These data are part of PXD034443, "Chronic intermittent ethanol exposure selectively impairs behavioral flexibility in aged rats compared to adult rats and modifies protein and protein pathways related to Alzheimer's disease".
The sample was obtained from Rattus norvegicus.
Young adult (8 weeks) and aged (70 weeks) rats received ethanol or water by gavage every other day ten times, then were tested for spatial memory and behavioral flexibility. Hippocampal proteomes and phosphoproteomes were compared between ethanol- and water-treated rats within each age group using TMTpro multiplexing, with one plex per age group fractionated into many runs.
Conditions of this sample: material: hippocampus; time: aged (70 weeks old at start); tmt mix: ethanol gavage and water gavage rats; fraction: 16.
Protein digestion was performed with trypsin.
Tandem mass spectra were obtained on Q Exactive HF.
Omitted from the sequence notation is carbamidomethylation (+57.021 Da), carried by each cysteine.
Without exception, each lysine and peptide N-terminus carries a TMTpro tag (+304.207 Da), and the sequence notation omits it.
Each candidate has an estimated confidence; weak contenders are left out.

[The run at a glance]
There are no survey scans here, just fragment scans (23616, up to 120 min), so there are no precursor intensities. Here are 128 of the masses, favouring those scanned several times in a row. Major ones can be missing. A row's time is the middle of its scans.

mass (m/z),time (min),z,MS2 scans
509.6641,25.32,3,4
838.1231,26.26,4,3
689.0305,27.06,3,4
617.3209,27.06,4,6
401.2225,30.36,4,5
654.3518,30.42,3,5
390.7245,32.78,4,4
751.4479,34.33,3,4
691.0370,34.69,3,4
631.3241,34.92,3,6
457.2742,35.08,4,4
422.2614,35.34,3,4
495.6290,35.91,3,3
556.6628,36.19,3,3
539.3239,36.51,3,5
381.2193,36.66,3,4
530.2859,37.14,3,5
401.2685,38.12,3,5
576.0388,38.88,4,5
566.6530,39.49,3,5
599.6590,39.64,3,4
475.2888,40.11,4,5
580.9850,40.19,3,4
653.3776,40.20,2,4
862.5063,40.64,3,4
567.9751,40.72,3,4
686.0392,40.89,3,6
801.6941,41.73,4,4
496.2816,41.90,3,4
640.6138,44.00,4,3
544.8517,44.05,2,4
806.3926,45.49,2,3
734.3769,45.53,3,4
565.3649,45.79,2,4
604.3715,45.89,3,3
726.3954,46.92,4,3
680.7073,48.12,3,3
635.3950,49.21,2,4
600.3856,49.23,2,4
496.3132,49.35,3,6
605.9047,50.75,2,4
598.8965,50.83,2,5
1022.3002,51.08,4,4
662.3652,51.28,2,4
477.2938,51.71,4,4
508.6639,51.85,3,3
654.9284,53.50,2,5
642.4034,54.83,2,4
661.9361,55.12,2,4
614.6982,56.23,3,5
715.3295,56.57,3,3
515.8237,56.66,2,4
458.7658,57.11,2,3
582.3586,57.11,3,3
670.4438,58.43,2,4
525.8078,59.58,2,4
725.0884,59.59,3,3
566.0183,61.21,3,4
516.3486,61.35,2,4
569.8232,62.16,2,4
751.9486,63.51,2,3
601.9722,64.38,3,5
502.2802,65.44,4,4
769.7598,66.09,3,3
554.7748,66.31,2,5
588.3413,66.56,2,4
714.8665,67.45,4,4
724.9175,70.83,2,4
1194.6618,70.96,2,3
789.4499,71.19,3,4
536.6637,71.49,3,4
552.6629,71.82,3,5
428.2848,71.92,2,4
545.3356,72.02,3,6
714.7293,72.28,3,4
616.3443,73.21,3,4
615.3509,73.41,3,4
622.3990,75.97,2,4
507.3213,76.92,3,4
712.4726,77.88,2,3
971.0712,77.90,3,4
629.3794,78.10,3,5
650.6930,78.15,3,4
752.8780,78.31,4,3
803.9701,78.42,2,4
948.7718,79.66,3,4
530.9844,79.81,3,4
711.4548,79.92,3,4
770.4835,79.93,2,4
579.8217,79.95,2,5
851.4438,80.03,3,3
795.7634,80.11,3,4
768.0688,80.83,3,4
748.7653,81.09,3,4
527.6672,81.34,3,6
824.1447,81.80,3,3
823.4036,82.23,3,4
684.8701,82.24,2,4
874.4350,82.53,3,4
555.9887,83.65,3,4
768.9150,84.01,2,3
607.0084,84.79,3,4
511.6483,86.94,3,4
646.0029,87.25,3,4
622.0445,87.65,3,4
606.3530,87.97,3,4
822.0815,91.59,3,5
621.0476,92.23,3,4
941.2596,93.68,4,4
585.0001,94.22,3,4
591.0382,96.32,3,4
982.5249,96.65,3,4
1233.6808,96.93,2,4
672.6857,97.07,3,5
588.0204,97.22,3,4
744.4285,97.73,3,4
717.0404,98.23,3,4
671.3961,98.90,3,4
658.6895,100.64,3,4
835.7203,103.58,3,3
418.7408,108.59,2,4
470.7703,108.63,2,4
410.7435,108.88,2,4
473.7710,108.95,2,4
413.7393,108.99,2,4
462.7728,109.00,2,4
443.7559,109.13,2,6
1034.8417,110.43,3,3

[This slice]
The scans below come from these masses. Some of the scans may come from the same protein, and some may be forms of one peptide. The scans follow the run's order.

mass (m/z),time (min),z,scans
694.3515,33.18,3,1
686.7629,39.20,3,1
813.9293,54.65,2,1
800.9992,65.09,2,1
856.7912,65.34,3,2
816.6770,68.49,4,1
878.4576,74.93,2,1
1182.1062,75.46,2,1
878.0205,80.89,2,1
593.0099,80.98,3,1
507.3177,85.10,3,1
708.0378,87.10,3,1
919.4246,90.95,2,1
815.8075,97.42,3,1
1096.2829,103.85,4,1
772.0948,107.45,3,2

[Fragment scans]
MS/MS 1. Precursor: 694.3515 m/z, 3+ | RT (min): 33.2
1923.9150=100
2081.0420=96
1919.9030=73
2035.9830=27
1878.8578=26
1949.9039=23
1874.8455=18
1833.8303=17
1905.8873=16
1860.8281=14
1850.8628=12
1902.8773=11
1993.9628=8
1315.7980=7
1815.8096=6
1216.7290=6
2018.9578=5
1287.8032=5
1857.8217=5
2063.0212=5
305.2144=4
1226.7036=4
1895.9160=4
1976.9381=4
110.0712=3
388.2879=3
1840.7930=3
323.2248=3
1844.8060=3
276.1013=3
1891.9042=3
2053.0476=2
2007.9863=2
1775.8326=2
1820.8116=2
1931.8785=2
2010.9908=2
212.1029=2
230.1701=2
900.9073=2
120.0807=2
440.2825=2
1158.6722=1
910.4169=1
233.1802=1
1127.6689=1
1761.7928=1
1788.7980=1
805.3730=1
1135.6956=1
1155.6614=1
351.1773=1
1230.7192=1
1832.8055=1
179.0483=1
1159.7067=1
Peaks accounted for: none made
Interpretation: unknown

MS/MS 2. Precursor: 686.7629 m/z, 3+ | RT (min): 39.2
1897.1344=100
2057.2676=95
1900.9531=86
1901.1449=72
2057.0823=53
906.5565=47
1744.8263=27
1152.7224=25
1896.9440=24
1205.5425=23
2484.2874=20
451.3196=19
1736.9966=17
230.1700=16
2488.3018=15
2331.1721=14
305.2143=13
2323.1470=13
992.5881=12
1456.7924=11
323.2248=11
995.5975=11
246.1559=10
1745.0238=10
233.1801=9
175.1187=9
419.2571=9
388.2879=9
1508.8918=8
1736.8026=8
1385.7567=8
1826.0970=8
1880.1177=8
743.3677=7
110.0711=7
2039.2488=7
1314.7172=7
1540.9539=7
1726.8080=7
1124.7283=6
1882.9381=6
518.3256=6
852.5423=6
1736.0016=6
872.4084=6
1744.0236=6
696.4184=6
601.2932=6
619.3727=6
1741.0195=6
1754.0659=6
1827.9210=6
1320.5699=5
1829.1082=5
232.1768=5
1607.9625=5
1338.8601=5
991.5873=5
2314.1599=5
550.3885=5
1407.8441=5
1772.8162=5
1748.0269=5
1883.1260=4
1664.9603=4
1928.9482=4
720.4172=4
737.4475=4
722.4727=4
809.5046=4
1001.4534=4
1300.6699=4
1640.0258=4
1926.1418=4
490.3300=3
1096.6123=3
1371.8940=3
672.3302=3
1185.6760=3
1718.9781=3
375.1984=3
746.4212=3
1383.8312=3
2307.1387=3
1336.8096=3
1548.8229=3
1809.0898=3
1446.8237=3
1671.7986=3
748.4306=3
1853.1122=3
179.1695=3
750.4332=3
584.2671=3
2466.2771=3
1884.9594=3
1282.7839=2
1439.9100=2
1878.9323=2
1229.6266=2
Peaks accounted for: 451.3196 (y1); 550.3885 (y2); 722.4727 (y4); 809.5046 (y5); 906.5565 (y6); 1338.8601 (y7); 1439.9100 (y8); 1540.9539 (y9); 1640.0258 (y10); 419.2571 (b1); 518.3256 (b2); 619.3727 (b3); 720.4172 (b4); 1152.7224 (b5); 1336.8096 (b7); 1407.8441 (b8); 1508.8918 (b9); 1607.9625 (b10); 490.3300 (a2); 1124.7283 (a5); 305.2143 (tag ion)
Interpretation: NVTTKPSATVK
Assignment confidence: very high, 99%
Competing matches: none close
Source protein: RB binding protein 6, ubiquitin ligase (Rbbp6, A0ABK0LEQ4)
Probable second peptide in the scan: KDGFEEAAPEEAR [z=3] - 175.1187 (y1); 246.1559 (y2); 375.1984 (y3); 601.2932 (y5); 672.3302 (y6); 743.3677 (y7); 852.5423 (b2); 872.4084 (y8); 1001.4534 (y9); 1185.6760 (b5); 1205.5425 (y11); 1314.7172 (b6); 1320.5699 (y12); 1385.7567 (b7); 1456.7924 (b8)

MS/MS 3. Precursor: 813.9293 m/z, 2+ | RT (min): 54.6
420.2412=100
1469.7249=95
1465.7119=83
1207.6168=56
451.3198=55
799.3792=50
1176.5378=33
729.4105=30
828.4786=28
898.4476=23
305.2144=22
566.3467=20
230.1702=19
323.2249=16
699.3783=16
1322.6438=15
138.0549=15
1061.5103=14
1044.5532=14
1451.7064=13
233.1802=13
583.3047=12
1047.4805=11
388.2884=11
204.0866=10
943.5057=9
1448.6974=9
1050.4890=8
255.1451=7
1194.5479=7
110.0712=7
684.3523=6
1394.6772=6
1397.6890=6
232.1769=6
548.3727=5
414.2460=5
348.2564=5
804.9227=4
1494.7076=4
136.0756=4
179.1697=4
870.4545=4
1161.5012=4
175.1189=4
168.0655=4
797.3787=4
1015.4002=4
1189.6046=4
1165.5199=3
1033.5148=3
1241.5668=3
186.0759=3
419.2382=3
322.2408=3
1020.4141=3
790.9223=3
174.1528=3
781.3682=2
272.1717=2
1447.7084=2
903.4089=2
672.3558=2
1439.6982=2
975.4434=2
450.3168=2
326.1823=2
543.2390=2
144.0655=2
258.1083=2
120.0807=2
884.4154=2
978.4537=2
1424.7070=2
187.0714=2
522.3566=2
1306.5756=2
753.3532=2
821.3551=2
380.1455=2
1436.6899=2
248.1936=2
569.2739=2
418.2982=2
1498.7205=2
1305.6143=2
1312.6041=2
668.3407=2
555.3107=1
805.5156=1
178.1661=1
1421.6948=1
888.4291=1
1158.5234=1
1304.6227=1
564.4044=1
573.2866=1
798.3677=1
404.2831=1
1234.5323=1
Peaks accounted for: 451.3198 (y1); 566.3467 (y2); 729.4105 (y3); 828.4786 (y4); 943.5057 (y5); 1044.5532 (y6); 1207.6168 (y7); 420.2412 (b1); 583.3047 (b2); 684.3523 (b3); 799.3792 (b4); 898.4476 (b5); 1061.5103 (b6); 1176.5378 (b7); 1189.6046 (y7-H2O); 781.3682 (b4-H2O); 1158.5234 (b7-H2O); 555.3107 (a2); 870.4545 (a5); 1033.5148 (a6); 804.9227 (prec-H2O^2+); 380.1455 (int(YTD)); 136.0756 (Y immonium); 305.2144 (tag ion)
Interpretation: N(+0.98)YTDVYDK
Assignment confidence: very high, 99%
Competing matches: none close
Source protein: Guanine deaminase (Gda, Q9WTT6)

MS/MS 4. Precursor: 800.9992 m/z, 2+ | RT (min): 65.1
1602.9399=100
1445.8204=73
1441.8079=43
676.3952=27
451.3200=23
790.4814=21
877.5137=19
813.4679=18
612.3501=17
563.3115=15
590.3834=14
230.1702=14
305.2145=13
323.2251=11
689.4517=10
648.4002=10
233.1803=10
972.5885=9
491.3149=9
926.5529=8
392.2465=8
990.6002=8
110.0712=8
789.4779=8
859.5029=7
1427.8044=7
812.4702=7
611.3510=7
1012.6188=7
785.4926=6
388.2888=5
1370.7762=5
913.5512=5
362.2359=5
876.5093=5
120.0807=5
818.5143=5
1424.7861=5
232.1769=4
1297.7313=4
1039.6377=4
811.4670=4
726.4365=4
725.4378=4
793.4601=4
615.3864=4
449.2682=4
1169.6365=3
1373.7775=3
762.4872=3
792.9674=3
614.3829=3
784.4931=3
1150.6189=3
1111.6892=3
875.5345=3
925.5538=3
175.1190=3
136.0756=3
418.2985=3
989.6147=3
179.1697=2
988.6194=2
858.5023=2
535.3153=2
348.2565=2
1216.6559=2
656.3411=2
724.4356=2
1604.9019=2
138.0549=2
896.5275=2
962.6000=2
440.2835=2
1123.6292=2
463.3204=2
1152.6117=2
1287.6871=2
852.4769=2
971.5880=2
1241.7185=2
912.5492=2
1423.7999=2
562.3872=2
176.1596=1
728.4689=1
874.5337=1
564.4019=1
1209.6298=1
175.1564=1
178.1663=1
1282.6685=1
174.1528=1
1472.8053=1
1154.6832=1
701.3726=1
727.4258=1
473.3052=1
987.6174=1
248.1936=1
Peaks accounted for: 451.3200 (y1); 614.3829 (y2); 784.4931 (y4); 912.5492 (y5); 392.2465 (b1); 491.3149 (b2); 590.3834 (b3); 689.4517 (b4); 874.5337 (b6); 987.6174 (b7); 473.3052 (b2-H2O); 463.3204 (a2); 562.3872 (a3); 136.0756 (Y immonium); 305.2145 (tag ion)
Interpretation: SVVVQGLYK
Assignment confidence: high, 90%
Competing matches: none close
Source protein: Kelch repeat and BTB (POZ) domain containing 2 (Predicted), isoform CRA_a (Kbtbd2, A6K117)

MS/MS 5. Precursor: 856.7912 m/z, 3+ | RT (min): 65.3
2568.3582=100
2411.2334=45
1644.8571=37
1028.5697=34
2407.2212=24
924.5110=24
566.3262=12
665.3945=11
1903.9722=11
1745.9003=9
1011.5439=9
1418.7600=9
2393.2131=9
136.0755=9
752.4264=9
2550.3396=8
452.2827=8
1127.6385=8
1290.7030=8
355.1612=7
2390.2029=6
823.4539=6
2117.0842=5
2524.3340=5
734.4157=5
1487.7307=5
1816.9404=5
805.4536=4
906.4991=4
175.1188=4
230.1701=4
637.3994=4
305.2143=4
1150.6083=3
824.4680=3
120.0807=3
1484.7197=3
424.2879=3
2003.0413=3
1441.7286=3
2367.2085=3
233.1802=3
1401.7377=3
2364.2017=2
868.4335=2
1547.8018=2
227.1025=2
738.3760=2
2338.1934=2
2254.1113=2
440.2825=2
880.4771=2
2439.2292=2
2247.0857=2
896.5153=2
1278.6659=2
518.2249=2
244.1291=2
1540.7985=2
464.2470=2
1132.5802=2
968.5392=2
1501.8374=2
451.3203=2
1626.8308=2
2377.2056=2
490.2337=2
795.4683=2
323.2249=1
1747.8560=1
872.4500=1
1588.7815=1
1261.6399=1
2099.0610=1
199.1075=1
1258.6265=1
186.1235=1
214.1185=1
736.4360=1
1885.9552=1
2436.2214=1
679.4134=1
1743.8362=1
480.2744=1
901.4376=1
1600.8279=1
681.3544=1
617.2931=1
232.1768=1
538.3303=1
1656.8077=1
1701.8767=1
Peaks accounted for: none made
Interpretation: none found

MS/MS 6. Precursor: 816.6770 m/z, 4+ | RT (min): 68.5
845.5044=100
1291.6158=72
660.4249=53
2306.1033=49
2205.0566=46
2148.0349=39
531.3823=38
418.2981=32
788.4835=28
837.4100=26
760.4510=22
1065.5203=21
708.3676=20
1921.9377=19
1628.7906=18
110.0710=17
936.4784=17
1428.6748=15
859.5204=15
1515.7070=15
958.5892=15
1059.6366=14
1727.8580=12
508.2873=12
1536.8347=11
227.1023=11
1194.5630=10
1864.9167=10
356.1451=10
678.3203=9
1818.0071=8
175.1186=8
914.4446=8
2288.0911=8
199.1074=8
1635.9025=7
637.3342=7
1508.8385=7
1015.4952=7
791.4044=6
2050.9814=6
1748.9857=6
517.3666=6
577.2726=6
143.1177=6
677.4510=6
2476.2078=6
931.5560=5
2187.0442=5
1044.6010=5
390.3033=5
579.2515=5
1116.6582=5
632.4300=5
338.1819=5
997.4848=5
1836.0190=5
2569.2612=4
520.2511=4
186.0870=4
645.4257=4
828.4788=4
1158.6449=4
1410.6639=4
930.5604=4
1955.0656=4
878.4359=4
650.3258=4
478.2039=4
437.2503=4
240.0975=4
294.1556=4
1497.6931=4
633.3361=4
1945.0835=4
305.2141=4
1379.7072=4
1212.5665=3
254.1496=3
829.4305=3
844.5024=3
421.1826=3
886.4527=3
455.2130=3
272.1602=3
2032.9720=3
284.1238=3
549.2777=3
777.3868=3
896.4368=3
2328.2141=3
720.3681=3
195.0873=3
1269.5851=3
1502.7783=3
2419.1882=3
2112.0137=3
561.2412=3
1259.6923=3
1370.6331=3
Peaks accounted for: 175.1186 (y1); 338.1819 (y2); 437.2503 (y3); 508.2873 (y4); 637.3342 (y5); 708.3676 (y6); 837.4100 (y7); 936.4784 (y8); 1065.5203 (y9); 1194.5630 (y10); 1291.6158 (y11); 1428.6748 (y12); 1515.7070 (y13); 1628.7906 (y14); 1727.8580 (y15); 1864.9167 (y16); 1921.9377 (y17); 2050.9814 (y18); 2148.0349 (y19); 2205.0566 (y20); 2306.1033 (y21); 2419.1882 (y22); 2476.2078 (y23); 418.2981 (b1); 531.3823 (b2); 660.4249 (b3); 788.4835 (b4); 845.5044 (b5); 958.5892 (b6); 1059.6366 (b7); 1116.6582 (b8); 1536.8347 (b12); 1635.9025 (b13); 1748.9857 (b14); 1836.0190 (b15); 2328.2141 (b19); 1410.6639 (y12-H2O); 1497.6931 (y13-H2O); 2032.9720 (y18-H2O); 2187.0442 (y20-H2O); 2288.0911 (y21-H2O); 828.4788 (b5-NH3); 1818.0071 (b15-H2O); 1955.0656 (b16-H2O); 390.3033 (a1); 632.4300 (a3); 1508.8385 (a12); 186.0870 (int(QG)); 195.0873 (int(GH)); 199.1074 (int(PE-CO)); 227.1023 (int(PE)); 254.1496 (int(GIT-H2O)); 272.1602 (int(GIT)); 284.1238 (int(GPE)); 294.1556 (int(GHV)); 356.1451 (int(PEE)); 421.1826 (int(PEGH)); 455.2130 (int(PEEV)); 520.2511 (int(PEGHV)); 633.3361 (int(PEGHVL)); 110.0710 (H immonium); 305.2141 (tag ion)
Interpretation: LLEQGITGPEGHVLSHPEEVEAEAVYR
Assignment confidence: very high, 99%
Competing matches: none close
Source protein: Dihydropyrimidinase-related protein 4 (Dpysl4, Q62951)

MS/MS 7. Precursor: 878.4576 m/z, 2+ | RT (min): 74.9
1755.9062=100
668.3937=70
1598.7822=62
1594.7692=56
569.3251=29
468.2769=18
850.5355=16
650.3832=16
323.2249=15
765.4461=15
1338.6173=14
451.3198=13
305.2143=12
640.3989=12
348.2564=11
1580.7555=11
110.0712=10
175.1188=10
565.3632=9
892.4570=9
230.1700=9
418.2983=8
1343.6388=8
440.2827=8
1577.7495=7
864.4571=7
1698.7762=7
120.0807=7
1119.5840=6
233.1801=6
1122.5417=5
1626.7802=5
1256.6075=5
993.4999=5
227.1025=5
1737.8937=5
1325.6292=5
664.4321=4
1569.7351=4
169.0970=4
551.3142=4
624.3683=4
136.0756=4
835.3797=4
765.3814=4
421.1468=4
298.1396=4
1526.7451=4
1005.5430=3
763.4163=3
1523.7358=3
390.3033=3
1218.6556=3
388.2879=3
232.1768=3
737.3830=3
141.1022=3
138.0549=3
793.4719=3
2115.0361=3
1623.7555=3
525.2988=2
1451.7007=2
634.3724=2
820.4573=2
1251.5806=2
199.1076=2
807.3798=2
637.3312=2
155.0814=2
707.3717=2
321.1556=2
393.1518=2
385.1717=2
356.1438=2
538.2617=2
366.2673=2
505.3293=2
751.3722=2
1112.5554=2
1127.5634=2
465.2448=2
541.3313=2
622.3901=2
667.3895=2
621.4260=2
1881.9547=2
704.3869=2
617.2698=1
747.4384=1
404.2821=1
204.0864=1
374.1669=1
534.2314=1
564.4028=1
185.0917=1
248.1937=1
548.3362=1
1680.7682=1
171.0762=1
Peaks accounted for: 175.1188 (y1); 538.2617 (y4); 637.3312 (y5); 751.3722 (y6); 864.4571 (y7); 993.4999 (y8); 1122.5417 (y9); 1251.5806 (y10); 1338.6173 (y11); 418.2983 (b1); 505.3293 (b2); 634.3724 (b3); 763.4163 (b4); 892.4570 (b5); 1005.5430 (b6); 1119.5840 (b7); 1218.6556 (b8); 374.1669 (y3-NH3); 390.3033 (a1); 1755.9062 (prec); 120.0807 (F immonium); 305.2143 (tag ion)
Interpretation: LSEEELNVFSER
Assignment confidence: high, 90%
Competing matches: none close
Source protein: Guanine deaminase (Gda, Q9WTT6)

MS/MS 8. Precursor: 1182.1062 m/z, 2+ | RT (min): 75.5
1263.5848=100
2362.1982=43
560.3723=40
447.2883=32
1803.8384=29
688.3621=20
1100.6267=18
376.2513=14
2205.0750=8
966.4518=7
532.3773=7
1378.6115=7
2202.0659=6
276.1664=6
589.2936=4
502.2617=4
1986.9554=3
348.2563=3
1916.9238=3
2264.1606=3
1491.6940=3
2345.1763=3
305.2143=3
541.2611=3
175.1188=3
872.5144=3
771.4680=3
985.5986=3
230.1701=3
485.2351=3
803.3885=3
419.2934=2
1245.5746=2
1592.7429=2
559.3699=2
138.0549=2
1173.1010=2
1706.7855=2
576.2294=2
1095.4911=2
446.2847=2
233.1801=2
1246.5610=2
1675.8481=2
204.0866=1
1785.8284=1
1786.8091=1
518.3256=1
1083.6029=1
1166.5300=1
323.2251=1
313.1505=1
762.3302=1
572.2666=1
Peaks accounted for: 175.1188 (y1); 276.1664 (y2); 502.2617 (y4); 589.2936 (y5); 688.3621 (y6); 803.3885 (y7); 966.4518 (y8); 1095.4911 (y9); 1166.5300 (y10); 1263.5848 (y11); 1378.6115 (y12); 1491.6940 (y13); 1592.7429 (y14); 1706.7855 (y15); 1803.8384 (y16); 1916.9238 (y17); 376.2513 (b1); 447.2883 (b2); 560.3723 (b3); 771.4680 (b5); 872.5144 (b6); 985.5986 (b7); 1100.6267 (b8); 1675.8481 (b13); 485.2351 (y4-NH3); 572.2666 (y5-NH3); 1245.5746 (y11-H2O); 1246.5610 (y11-NH3); 1785.8284 (y16-H2O); 1786.8091 (y16-NH3); 1083.6029 (b8-NH3); 348.2563 (a1); 419.2934 (a2); 532.3773 (a3); 1173.1010 (prec-H2O^2+); 313.1505 (int(PNT)); 541.2611 (int(PNTLD)); 576.2294 (int(PAEYD)); 305.2143 (tag ion)
Interpretation: AALPNTLDPAEYDVSPETR
Assignment confidence: very high, 99%
Competing matches: none close
Source protein: NADH dehydrogenase [ubiquinone] 1 beta subcomplex subunit 4 (Ndufb4, A0A8I5ZPY8)

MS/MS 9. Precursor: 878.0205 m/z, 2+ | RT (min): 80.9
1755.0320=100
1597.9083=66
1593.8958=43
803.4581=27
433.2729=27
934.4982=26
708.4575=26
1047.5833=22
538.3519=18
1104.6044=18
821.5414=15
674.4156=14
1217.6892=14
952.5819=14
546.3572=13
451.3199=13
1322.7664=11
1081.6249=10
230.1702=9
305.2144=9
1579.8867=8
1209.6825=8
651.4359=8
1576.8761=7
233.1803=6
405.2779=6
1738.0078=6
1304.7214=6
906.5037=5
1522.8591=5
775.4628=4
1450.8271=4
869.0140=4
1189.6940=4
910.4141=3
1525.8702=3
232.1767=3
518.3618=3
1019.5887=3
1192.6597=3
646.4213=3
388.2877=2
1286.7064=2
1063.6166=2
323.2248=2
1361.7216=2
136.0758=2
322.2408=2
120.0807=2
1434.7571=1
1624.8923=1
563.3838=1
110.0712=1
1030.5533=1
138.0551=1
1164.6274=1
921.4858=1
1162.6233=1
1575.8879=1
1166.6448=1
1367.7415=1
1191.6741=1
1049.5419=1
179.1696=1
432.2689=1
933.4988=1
Peaks accounted for: 451.3199 (y1); 538.3519 (y2); 651.4359 (y3); 708.4575 (y4); 821.5414 (y5); 952.5819 (y6); 1081.6249 (y7); 1209.6825 (y8); 1322.7664 (y9); 433.2729 (b1); 546.3572 (b2); 674.4156 (b3); 803.4581 (b4); 934.4982 (b5); 1047.5833 (b6); 1104.6044 (b7); 1217.6892 (b8); 1304.7214 (b9); 1063.6166 (y7-H2O); 1191.6741 (y8-H2O); 1192.6597 (y8-NH3); 1030.5533 (b6-NH3); 1286.7064 (b9-H2O); 405.2779 (a1); 518.3618 (a2); 646.4213 (a3); 775.4628 (a4); 906.5037 (a5); 1019.5887 (a6); 1189.6940 (a8); 869.0140 (prec-H2O^2+); 1755.0320 (prec); 305.2144 (tag ion)
Interpretation: QLQEMLGLSK
Assignment confidence: very high, 99%
Competing matches: none close
Source protein: Protein transport protein SEC23 (Sec23a, F7F6X6)

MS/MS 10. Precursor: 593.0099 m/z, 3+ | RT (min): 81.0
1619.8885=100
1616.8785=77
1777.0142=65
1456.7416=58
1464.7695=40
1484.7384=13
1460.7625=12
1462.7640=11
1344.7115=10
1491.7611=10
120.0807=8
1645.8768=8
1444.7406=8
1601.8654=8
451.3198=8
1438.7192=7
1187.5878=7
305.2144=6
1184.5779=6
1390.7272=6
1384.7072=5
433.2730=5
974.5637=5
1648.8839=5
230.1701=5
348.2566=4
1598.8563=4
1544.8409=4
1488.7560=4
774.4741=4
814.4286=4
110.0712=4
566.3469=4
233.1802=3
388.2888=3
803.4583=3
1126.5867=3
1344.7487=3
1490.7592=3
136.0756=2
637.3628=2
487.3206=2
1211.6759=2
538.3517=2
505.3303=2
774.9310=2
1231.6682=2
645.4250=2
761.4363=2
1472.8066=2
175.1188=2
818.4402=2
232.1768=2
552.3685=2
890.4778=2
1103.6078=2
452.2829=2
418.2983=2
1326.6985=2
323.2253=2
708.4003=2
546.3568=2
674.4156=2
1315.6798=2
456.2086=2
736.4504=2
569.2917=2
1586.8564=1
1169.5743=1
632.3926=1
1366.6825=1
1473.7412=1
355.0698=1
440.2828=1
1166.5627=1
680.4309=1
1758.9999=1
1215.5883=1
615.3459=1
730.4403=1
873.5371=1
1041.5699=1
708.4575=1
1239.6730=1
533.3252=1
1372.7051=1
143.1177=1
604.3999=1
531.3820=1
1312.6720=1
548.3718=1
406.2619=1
Peaks accounted for: none made
Interpretation: not identified

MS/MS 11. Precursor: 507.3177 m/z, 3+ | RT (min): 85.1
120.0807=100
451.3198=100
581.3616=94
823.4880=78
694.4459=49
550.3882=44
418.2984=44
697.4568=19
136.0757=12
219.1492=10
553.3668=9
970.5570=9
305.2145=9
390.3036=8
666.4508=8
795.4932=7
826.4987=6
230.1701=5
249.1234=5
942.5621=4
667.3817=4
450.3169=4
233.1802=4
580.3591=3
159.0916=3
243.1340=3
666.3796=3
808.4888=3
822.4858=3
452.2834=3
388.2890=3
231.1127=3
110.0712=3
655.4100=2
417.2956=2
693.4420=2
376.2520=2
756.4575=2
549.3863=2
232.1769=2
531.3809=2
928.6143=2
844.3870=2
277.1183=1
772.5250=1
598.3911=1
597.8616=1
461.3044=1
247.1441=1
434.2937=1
Peaks accounted for: 451.3198 (y1); 550.3882 (y2); 697.4568 (y3); 826.4987 (y4); 418.2984 (b1); 581.3616 (b2); 694.4459 (b3); 823.4880 (b4); 970.5570 (b5); 434.2937 (y1-NH3); 808.4888 (y4-H2O); 390.3036 (a1); 553.3668 (a2); 666.4508 (a3); 795.4932 (a4); 942.5621 (a5); 219.1492 (int(FV-CO)); 243.1340 (int(IE)); 247.1441 (int(FV)); 249.1234 (int(EF-CO)); 277.1183 (int(EF)); 120.0807 (F immonium); 136.0757 (Y immonium); 305.2145 (tag ion)
Interpretation: LYIEFVK
Assignment confidence: very high, 99%
Competing matches: none close
Source protein: Malectin (Mlec, Q5FVQ4)

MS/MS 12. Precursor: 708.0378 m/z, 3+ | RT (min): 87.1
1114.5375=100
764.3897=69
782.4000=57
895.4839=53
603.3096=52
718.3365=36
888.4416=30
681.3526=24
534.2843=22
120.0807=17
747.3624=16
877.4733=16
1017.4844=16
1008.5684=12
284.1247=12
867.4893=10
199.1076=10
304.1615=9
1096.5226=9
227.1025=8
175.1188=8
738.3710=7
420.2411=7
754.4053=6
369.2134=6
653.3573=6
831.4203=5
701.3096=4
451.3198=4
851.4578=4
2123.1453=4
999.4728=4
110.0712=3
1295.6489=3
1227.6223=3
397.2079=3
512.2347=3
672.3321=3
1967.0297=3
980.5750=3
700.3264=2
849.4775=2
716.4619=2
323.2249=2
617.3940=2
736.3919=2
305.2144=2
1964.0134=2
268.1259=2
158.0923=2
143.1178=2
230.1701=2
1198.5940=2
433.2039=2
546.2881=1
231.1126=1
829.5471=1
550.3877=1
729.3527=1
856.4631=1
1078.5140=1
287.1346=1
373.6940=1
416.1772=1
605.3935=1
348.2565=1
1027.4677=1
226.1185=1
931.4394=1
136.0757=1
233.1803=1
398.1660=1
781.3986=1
Peaks accounted for: 175.1188 (y1); 304.1615 (y2); 433.2039 (y3); 546.2881 (y4); 603.3096 (y5); 718.3365 (y6); 831.4203 (y7); 888.4416 (y8); 1017.4844 (y9); 1114.5375 (y10); 1227.6223 (y11); 420.2411 (b1); 534.2843 (b2); 681.3526 (b3); 782.4000 (b4); 895.4839 (b5); 1008.5684 (b6); 158.0923 (y1-NH3); 287.1346 (y2-NH3); 416.1772 (y3-NH3); 700.3264 (y6-H2O); 701.3096 (y6-NH3); 999.4728 (y9-H2O); 1096.5226 (y10-H2O); 764.3897 (b4-H2O); 877.4733 (b5-H2O); 653.3573 (a3); 754.4053 (a4); 867.4893 (a5); 980.5750 (a6); 199.1076 (int(PE-CO)); 227.1025 (int(PE)); 284.1247 (int(PEG)); 397.2079 (int(IPEG)); 512.2347 (int(PEGIN(+0.98))); 120.0807 (F immonium); 305.2144 (tag ion)
Interpretation: DNFTLIPEGIN(+0.98)GIEER
Assignment confidence: very high, 99%
Competing matches: none close
Source protein: Dihydropyrimidinase-related protein 4 (Dpysl4, Q62951)

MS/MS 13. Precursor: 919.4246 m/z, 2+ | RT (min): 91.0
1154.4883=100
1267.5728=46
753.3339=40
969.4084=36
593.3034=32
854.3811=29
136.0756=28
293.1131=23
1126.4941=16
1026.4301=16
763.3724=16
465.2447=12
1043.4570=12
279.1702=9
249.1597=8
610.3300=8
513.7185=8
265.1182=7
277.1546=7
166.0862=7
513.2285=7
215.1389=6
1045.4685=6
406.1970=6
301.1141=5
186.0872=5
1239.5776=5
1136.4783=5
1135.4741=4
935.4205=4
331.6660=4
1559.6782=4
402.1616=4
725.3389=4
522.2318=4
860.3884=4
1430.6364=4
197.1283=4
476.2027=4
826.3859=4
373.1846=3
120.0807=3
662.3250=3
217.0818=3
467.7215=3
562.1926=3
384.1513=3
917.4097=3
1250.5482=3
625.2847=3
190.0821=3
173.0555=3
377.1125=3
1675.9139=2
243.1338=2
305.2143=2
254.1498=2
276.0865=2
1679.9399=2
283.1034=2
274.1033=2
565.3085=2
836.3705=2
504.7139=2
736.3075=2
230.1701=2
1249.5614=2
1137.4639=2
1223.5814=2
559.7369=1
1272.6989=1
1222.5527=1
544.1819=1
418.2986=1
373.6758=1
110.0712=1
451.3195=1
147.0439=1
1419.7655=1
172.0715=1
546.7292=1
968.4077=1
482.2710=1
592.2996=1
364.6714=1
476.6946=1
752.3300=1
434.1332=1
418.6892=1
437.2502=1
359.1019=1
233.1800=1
Peaks accounted for: 166.0862 (y1); 279.1702 (y2); 465.2447 (b1); 593.3034 (b2); 753.3339 (b3); 854.3811 (b4); 969.4084 (b5); 1026.4301 (b6); 1154.4883 (b7); 1267.5728 (b8); 1430.6364 (b9); 1559.6782 (b10); 736.3075 (b3-NH3); 836.3705 (b4-H2O); 1136.4783 (b7-H2O); 1137.4639 (b7-NH3); 1249.5614 (b8-H2O); 1250.5482 (b8-NH3); 437.2502 (a1); 565.3085 (a2); 725.3389 (a3); 826.3859 (a4); 1126.4941 (a7); 1239.5776 (a8); 173.0555 (int(DG)); 186.0872 (int(GQ)); 215.1389 (int(EI-CO)); 217.0818 (int(TD)); 243.1338 (int(EI)); 249.1597 (int(IY-CO)); 265.1182 (int(YE-CO)); 274.1033 (int(TDG)); 277.1546 (int(IY)); 293.1131 (int(YE)); 301.1141 (int(DGQ)); 359.1019 (int(CTD-H2O)); 377.1125 (int(CTD)); 402.1616 (int(TDGQ)); 406.1970 (int(IYE)); 434.1332 (int(CTDG)); 120.0807 (F immonium); 136.0756 (Y immonium); 305.2143 (tag ion)
Interpretation: CQCTDGQIYEIF
Assignment confidence: very high, 99%
Competing matches: none close
Source protein: Dihydropyrimidinase-related protein 4 (Dpysl4, Q62951)

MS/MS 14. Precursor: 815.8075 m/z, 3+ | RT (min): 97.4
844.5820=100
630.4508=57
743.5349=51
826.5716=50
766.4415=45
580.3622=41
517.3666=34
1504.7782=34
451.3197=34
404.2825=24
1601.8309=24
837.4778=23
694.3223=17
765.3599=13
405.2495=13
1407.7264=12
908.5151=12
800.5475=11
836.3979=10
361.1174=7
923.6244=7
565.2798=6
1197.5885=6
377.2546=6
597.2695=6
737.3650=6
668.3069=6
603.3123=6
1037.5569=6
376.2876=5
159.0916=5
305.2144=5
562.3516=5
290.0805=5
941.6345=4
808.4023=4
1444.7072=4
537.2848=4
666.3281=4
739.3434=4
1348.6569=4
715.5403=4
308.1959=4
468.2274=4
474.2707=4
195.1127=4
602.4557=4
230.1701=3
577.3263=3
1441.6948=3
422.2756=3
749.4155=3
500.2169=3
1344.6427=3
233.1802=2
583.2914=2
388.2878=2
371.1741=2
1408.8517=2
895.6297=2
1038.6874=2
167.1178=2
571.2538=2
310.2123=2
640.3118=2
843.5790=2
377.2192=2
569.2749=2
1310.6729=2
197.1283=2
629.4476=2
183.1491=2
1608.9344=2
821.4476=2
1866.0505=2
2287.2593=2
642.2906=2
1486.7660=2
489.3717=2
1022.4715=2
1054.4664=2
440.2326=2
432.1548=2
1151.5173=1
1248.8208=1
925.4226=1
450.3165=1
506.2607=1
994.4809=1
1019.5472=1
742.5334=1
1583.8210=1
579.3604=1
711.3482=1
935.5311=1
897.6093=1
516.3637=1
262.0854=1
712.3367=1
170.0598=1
Peaks accounted for: 451.3197 (y1); 580.3622 (y2); 766.4415 (y3); 837.4778 (y4); 908.5151 (y5); 1037.5569 (y6); 1197.5885 (y7); 1310.6729 (y8); 1407.7264 (y9); 1504.7782 (y10); 1601.8309 (y11); 404.2825 (b1); 517.3666 (b2); 630.4508 (b3); 743.5349 (b4); 844.5820 (b5); 941.6345 (b6); 1038.6874 (b7); 1248.8208 (b9); 1408.8517 (b10); 1608.9344 (b12); 1866.0505 (b14); 562.3516 (y2-H2O); 749.4155 (y3-NH3); 1019.5472 (y6-H2O); 1486.7660 (y10-H2O); 1583.8210 (y11-H2O); 826.5716 (b5-H2O); 923.6244 (b6-H2O); 376.2876 (a1); 489.3717 (a2); 602.4557 (a3); 715.5403 (a4); 167.1178 (int(PP-CO)); 195.1127 (int(PP)); 262.0854 (int(CE-CO)); 290.0805 (int(CE)); 308.1959 (int(PPL)); 361.1174 (int(CEA)); 371.1741 (int(PLC)); 405.2495 (int(PPPL)); 432.1548 (int(CEAA)); 468.2274 (int(PPLC)); 500.2169 (int(PLCE)); 565.2798 (int(PPPLC)); 571.2538 (int(PLCEA)); 597.2695 (int(PPLCE)); 642.2906 (int(PLCEAA)); 668.3069 (int(PPLCEA)); 694.3223 (int(PPPLCE)); 159.0916 (W immonium); 305.2144 (tag ion)
Interpretation: VILITPPPLCEAAWEK
Assignment confidence: very high, 99%
Competing matches: none close
Source protein: Isoamyl acetate-hydrolyzing esterase 1 homolog (Iah1, Q711G3)

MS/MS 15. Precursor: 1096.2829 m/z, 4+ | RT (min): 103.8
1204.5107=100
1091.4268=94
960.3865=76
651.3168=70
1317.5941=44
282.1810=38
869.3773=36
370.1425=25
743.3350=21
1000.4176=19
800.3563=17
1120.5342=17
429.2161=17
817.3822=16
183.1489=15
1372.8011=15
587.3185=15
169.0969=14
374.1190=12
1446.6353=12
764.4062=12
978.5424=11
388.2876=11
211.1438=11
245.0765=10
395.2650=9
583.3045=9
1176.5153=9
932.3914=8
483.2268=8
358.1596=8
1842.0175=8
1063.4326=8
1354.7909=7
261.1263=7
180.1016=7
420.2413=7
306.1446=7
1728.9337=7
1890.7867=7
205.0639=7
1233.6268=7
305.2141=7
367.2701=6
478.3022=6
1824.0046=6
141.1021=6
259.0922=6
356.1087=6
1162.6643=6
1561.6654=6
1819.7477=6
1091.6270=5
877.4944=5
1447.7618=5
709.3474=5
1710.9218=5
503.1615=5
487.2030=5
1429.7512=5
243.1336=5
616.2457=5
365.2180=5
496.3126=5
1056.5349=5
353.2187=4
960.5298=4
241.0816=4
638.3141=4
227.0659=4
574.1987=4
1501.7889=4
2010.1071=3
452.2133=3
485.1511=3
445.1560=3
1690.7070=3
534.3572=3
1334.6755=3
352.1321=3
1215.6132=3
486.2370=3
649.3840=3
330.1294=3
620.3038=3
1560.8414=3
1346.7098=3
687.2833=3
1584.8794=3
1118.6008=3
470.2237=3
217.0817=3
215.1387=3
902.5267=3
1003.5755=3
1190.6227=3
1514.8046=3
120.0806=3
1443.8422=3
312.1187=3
Peaks accounted for: 370.1425 (y3); 483.2268 (y4); 651.3168 (y6); 764.4062 (y7); 1120.5342 (y11); 1346.7098 (y23^2+); 420.2413 (b1); 583.3045 (b2); 743.3350 (b3); 800.3563 (b4); 960.3865 (b5); 1091.4268 (b6); 1204.5107 (b7); 1317.5941 (b8); 1446.6353 (b9); 1561.6654 (b10); 1690.7070 (b11); 1819.7477 (b12); 1890.7867 (b13); 306.1446 (y3-CH4SO); 352.1321 (y3-H2O); 587.3185 (y6-CH4SO); 1056.5349 (y11-CH4SO); 932.3914 (a5); 1063.4326 (a6); 1176.5153 (a7); 141.1021 (int(AP-CO)); 169.0969 (int(AP)); 183.1489 (int(PI-CO)); 205.0639 (int(M(+15.99)G)); 211.1438 (int(PI)); 215.1387 (int(IT)); 217.0817 (int(DT)); 227.0659 (int(ED-H2O)); 241.0816 (int(EE-H2O)); 243.1336 (int(IE)); 245.0765 (int(ED)); 259.0922 (int(EE)); 261.1263 (int(IM(+15.99))); 282.1810 (int(API)); 312.1187 (int(EEA-H2O)); 330.1294 (int(EEA)); 353.2187 (int(APIA)); 356.1087 (int(EDE-H2O)); 358.1596 (int(IED)); 374.1190 (int(EDE)); 395.2650 (int(PIAI)); 429.2161 (int(PAIM(+15.99))); 445.1560 (int(DEEA)); 470.2237 (int(PDGSL)); 486.2370 (int(PAIM(+15.99)G)); 487.2030 (int(IEDE)); 496.3126 (int(PIAIT)); 503.1615 (int(EDEE)); 534.3572 (int(TK)); 649.3840 (int(DTK)); 120.0806 (F immonium); 305.2141 (tag ion)
Interpretation: DYCGCMIIEDEEAPIAITLDDTKPDGSLPAIM(+15.99)GF
Assignment confidence: very high, 99%
Competing matches: none close
Source protein: Amine oxidase [flavin-containing] A (Maoa, P21396)

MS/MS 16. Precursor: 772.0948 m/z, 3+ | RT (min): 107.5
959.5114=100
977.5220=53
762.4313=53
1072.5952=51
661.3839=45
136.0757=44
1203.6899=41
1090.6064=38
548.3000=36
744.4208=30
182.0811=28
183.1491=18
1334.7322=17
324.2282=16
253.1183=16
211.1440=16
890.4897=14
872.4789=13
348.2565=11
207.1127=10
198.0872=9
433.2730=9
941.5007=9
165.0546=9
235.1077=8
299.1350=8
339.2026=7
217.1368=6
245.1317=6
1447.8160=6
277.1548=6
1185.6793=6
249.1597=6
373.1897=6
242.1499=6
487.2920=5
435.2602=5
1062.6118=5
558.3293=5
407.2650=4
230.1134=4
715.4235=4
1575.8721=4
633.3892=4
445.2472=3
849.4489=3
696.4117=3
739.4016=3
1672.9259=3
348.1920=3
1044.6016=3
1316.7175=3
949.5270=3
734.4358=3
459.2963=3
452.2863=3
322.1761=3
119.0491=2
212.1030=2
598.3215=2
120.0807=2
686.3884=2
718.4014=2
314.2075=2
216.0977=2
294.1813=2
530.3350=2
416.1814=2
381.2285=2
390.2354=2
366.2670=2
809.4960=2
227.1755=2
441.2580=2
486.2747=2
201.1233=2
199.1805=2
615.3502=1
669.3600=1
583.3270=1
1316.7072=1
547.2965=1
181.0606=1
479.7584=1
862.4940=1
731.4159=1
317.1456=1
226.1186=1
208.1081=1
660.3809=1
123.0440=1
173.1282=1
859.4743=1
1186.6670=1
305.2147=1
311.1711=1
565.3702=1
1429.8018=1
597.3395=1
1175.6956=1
Peaks accounted for: 182.0811 (y1); 253.1183 (y2); 416.1814 (y3); 739.4016 (y6); 433.2730 (b1); 548.3000 (b2); 661.3839 (b3); 762.4313 (b4); 890.4897 (b5); 977.5220 (b6); 1090.6064 (b7); 1203.6899 (b8); 1334.7322 (b9); 1447.8160 (b10); 1575.8721 (b11); 1672.9259 (b12); 235.1077 (y2-H2O); 744.4208 (b4-H2O); 872.4789 (b5-H2O); 959.5114 (b6-H2O); 1072.5952 (b7-H2O); 1185.6793 (b8-H2O); 1186.6670 (b8-NH3); 1316.7175 (b9-H2O); 1429.8018 (b10-H2O); 633.3892 (a3); 734.4358 (a4); 862.4940 (a5); 949.5270 (a6); 1062.6118 (a7); 1175.6956 (a8); 173.1282 (int(SL-CO)); 183.1491 (int(PI-CO)); 198.0872 (int(QS-H2O)); 199.1805 (int(LI-CO)); 201.1233 (int(SL)); 211.1440 (int(PI)); 212.1030 (int(TQ-H2O)); 216.0977 (int(QS)); 217.1368 (int(IM-CO)); 226.1186 (int(QP)); 227.1755 (int(LI)); 230.1134 (int(TQ)); 242.1499 (int(IQ)); 245.1317 (int(IM)); 249.1597 (int(LY-CO)); 277.1548 (int(LY)); 299.1350 (int(TQS-H2O)); 314.2075 (int(SLI)); 317.1456 (int(TQS)); 324.2282 (int(PIL)); 339.2026 (int(IQP)); 348.1920 (int(LYA)); 373.1897 (int(MIQ)); 390.2354 (int(ILY)); 445.2472 (int(SLIM)); 452.2863 (int(IQPI)); 486.2747 (int(IMIQ)); 487.2920 (int(PILY)); 558.3293 (int(PILYA)); 136.0757 (Y immonium); 305.2147 (tag ion)
Interpretation: QDLTQSLIMIQPILYAY
Assignment confidence: very high, 99%
Competing matches: none close
Source protein: Protein transport protein SEC23 (Sec23a, F7F6X6)

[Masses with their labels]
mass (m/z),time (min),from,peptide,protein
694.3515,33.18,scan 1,unknown,-
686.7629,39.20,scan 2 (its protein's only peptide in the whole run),NVTTKPSATVK,Rbbp6 (rests on one peptide)
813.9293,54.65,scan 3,N(+0.98)YTDVYDK,Gda
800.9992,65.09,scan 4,SVVVQGLYK,Kbtbd2
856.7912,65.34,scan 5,unknown,-
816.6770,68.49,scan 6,LLEQGITGPEGHVLSHPEEVEAEAVYR,Dpysl4
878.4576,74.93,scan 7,LSEEELNVFSER,Gda
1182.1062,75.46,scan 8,AALPNTLDPAEYDVSPETR,Ndufb4
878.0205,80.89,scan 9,QLQEMLGLSK,Sec23a
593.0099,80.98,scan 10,unknown,-
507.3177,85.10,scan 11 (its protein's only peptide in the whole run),LYIEFVK,Mlec (rests on one peptide)
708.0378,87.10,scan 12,DNFTLIPEGIN(+0.98)GIEER,Dpysl4
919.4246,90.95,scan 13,CQCTDGQIYEIF,Dpysl4
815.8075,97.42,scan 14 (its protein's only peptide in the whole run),VILITPPPLCEAAWEK,Iah1 (rests on one peptide)
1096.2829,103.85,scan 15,DYCGCMIIEDEEAPIAITLDDTKPDGSLPAIM(+15.99)GF,Maoa
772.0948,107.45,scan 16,QDLTQSLIMIQPILYAY,Sec23a

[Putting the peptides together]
- Scans 3 and 7: 2 peptides of Guanine deaminase (Gda, Q9WTT6). These scans cover residues 260-267 and 283-294 of its 454 residues.
- Scans 6, 12 and 13: 3 peptides of Dihydropyrimidinase-related protein 4 (Dpysl4, Q62951). These scans cover residues 166-177, 204-230 and 338-353 of its 564 residues.
- Scans 9 and 16: 2 peptides of Protein transport protein SEC23 (Sec23a, F7F6X6). These scans cover residues 199-208 and 610-626 of its 765 residues.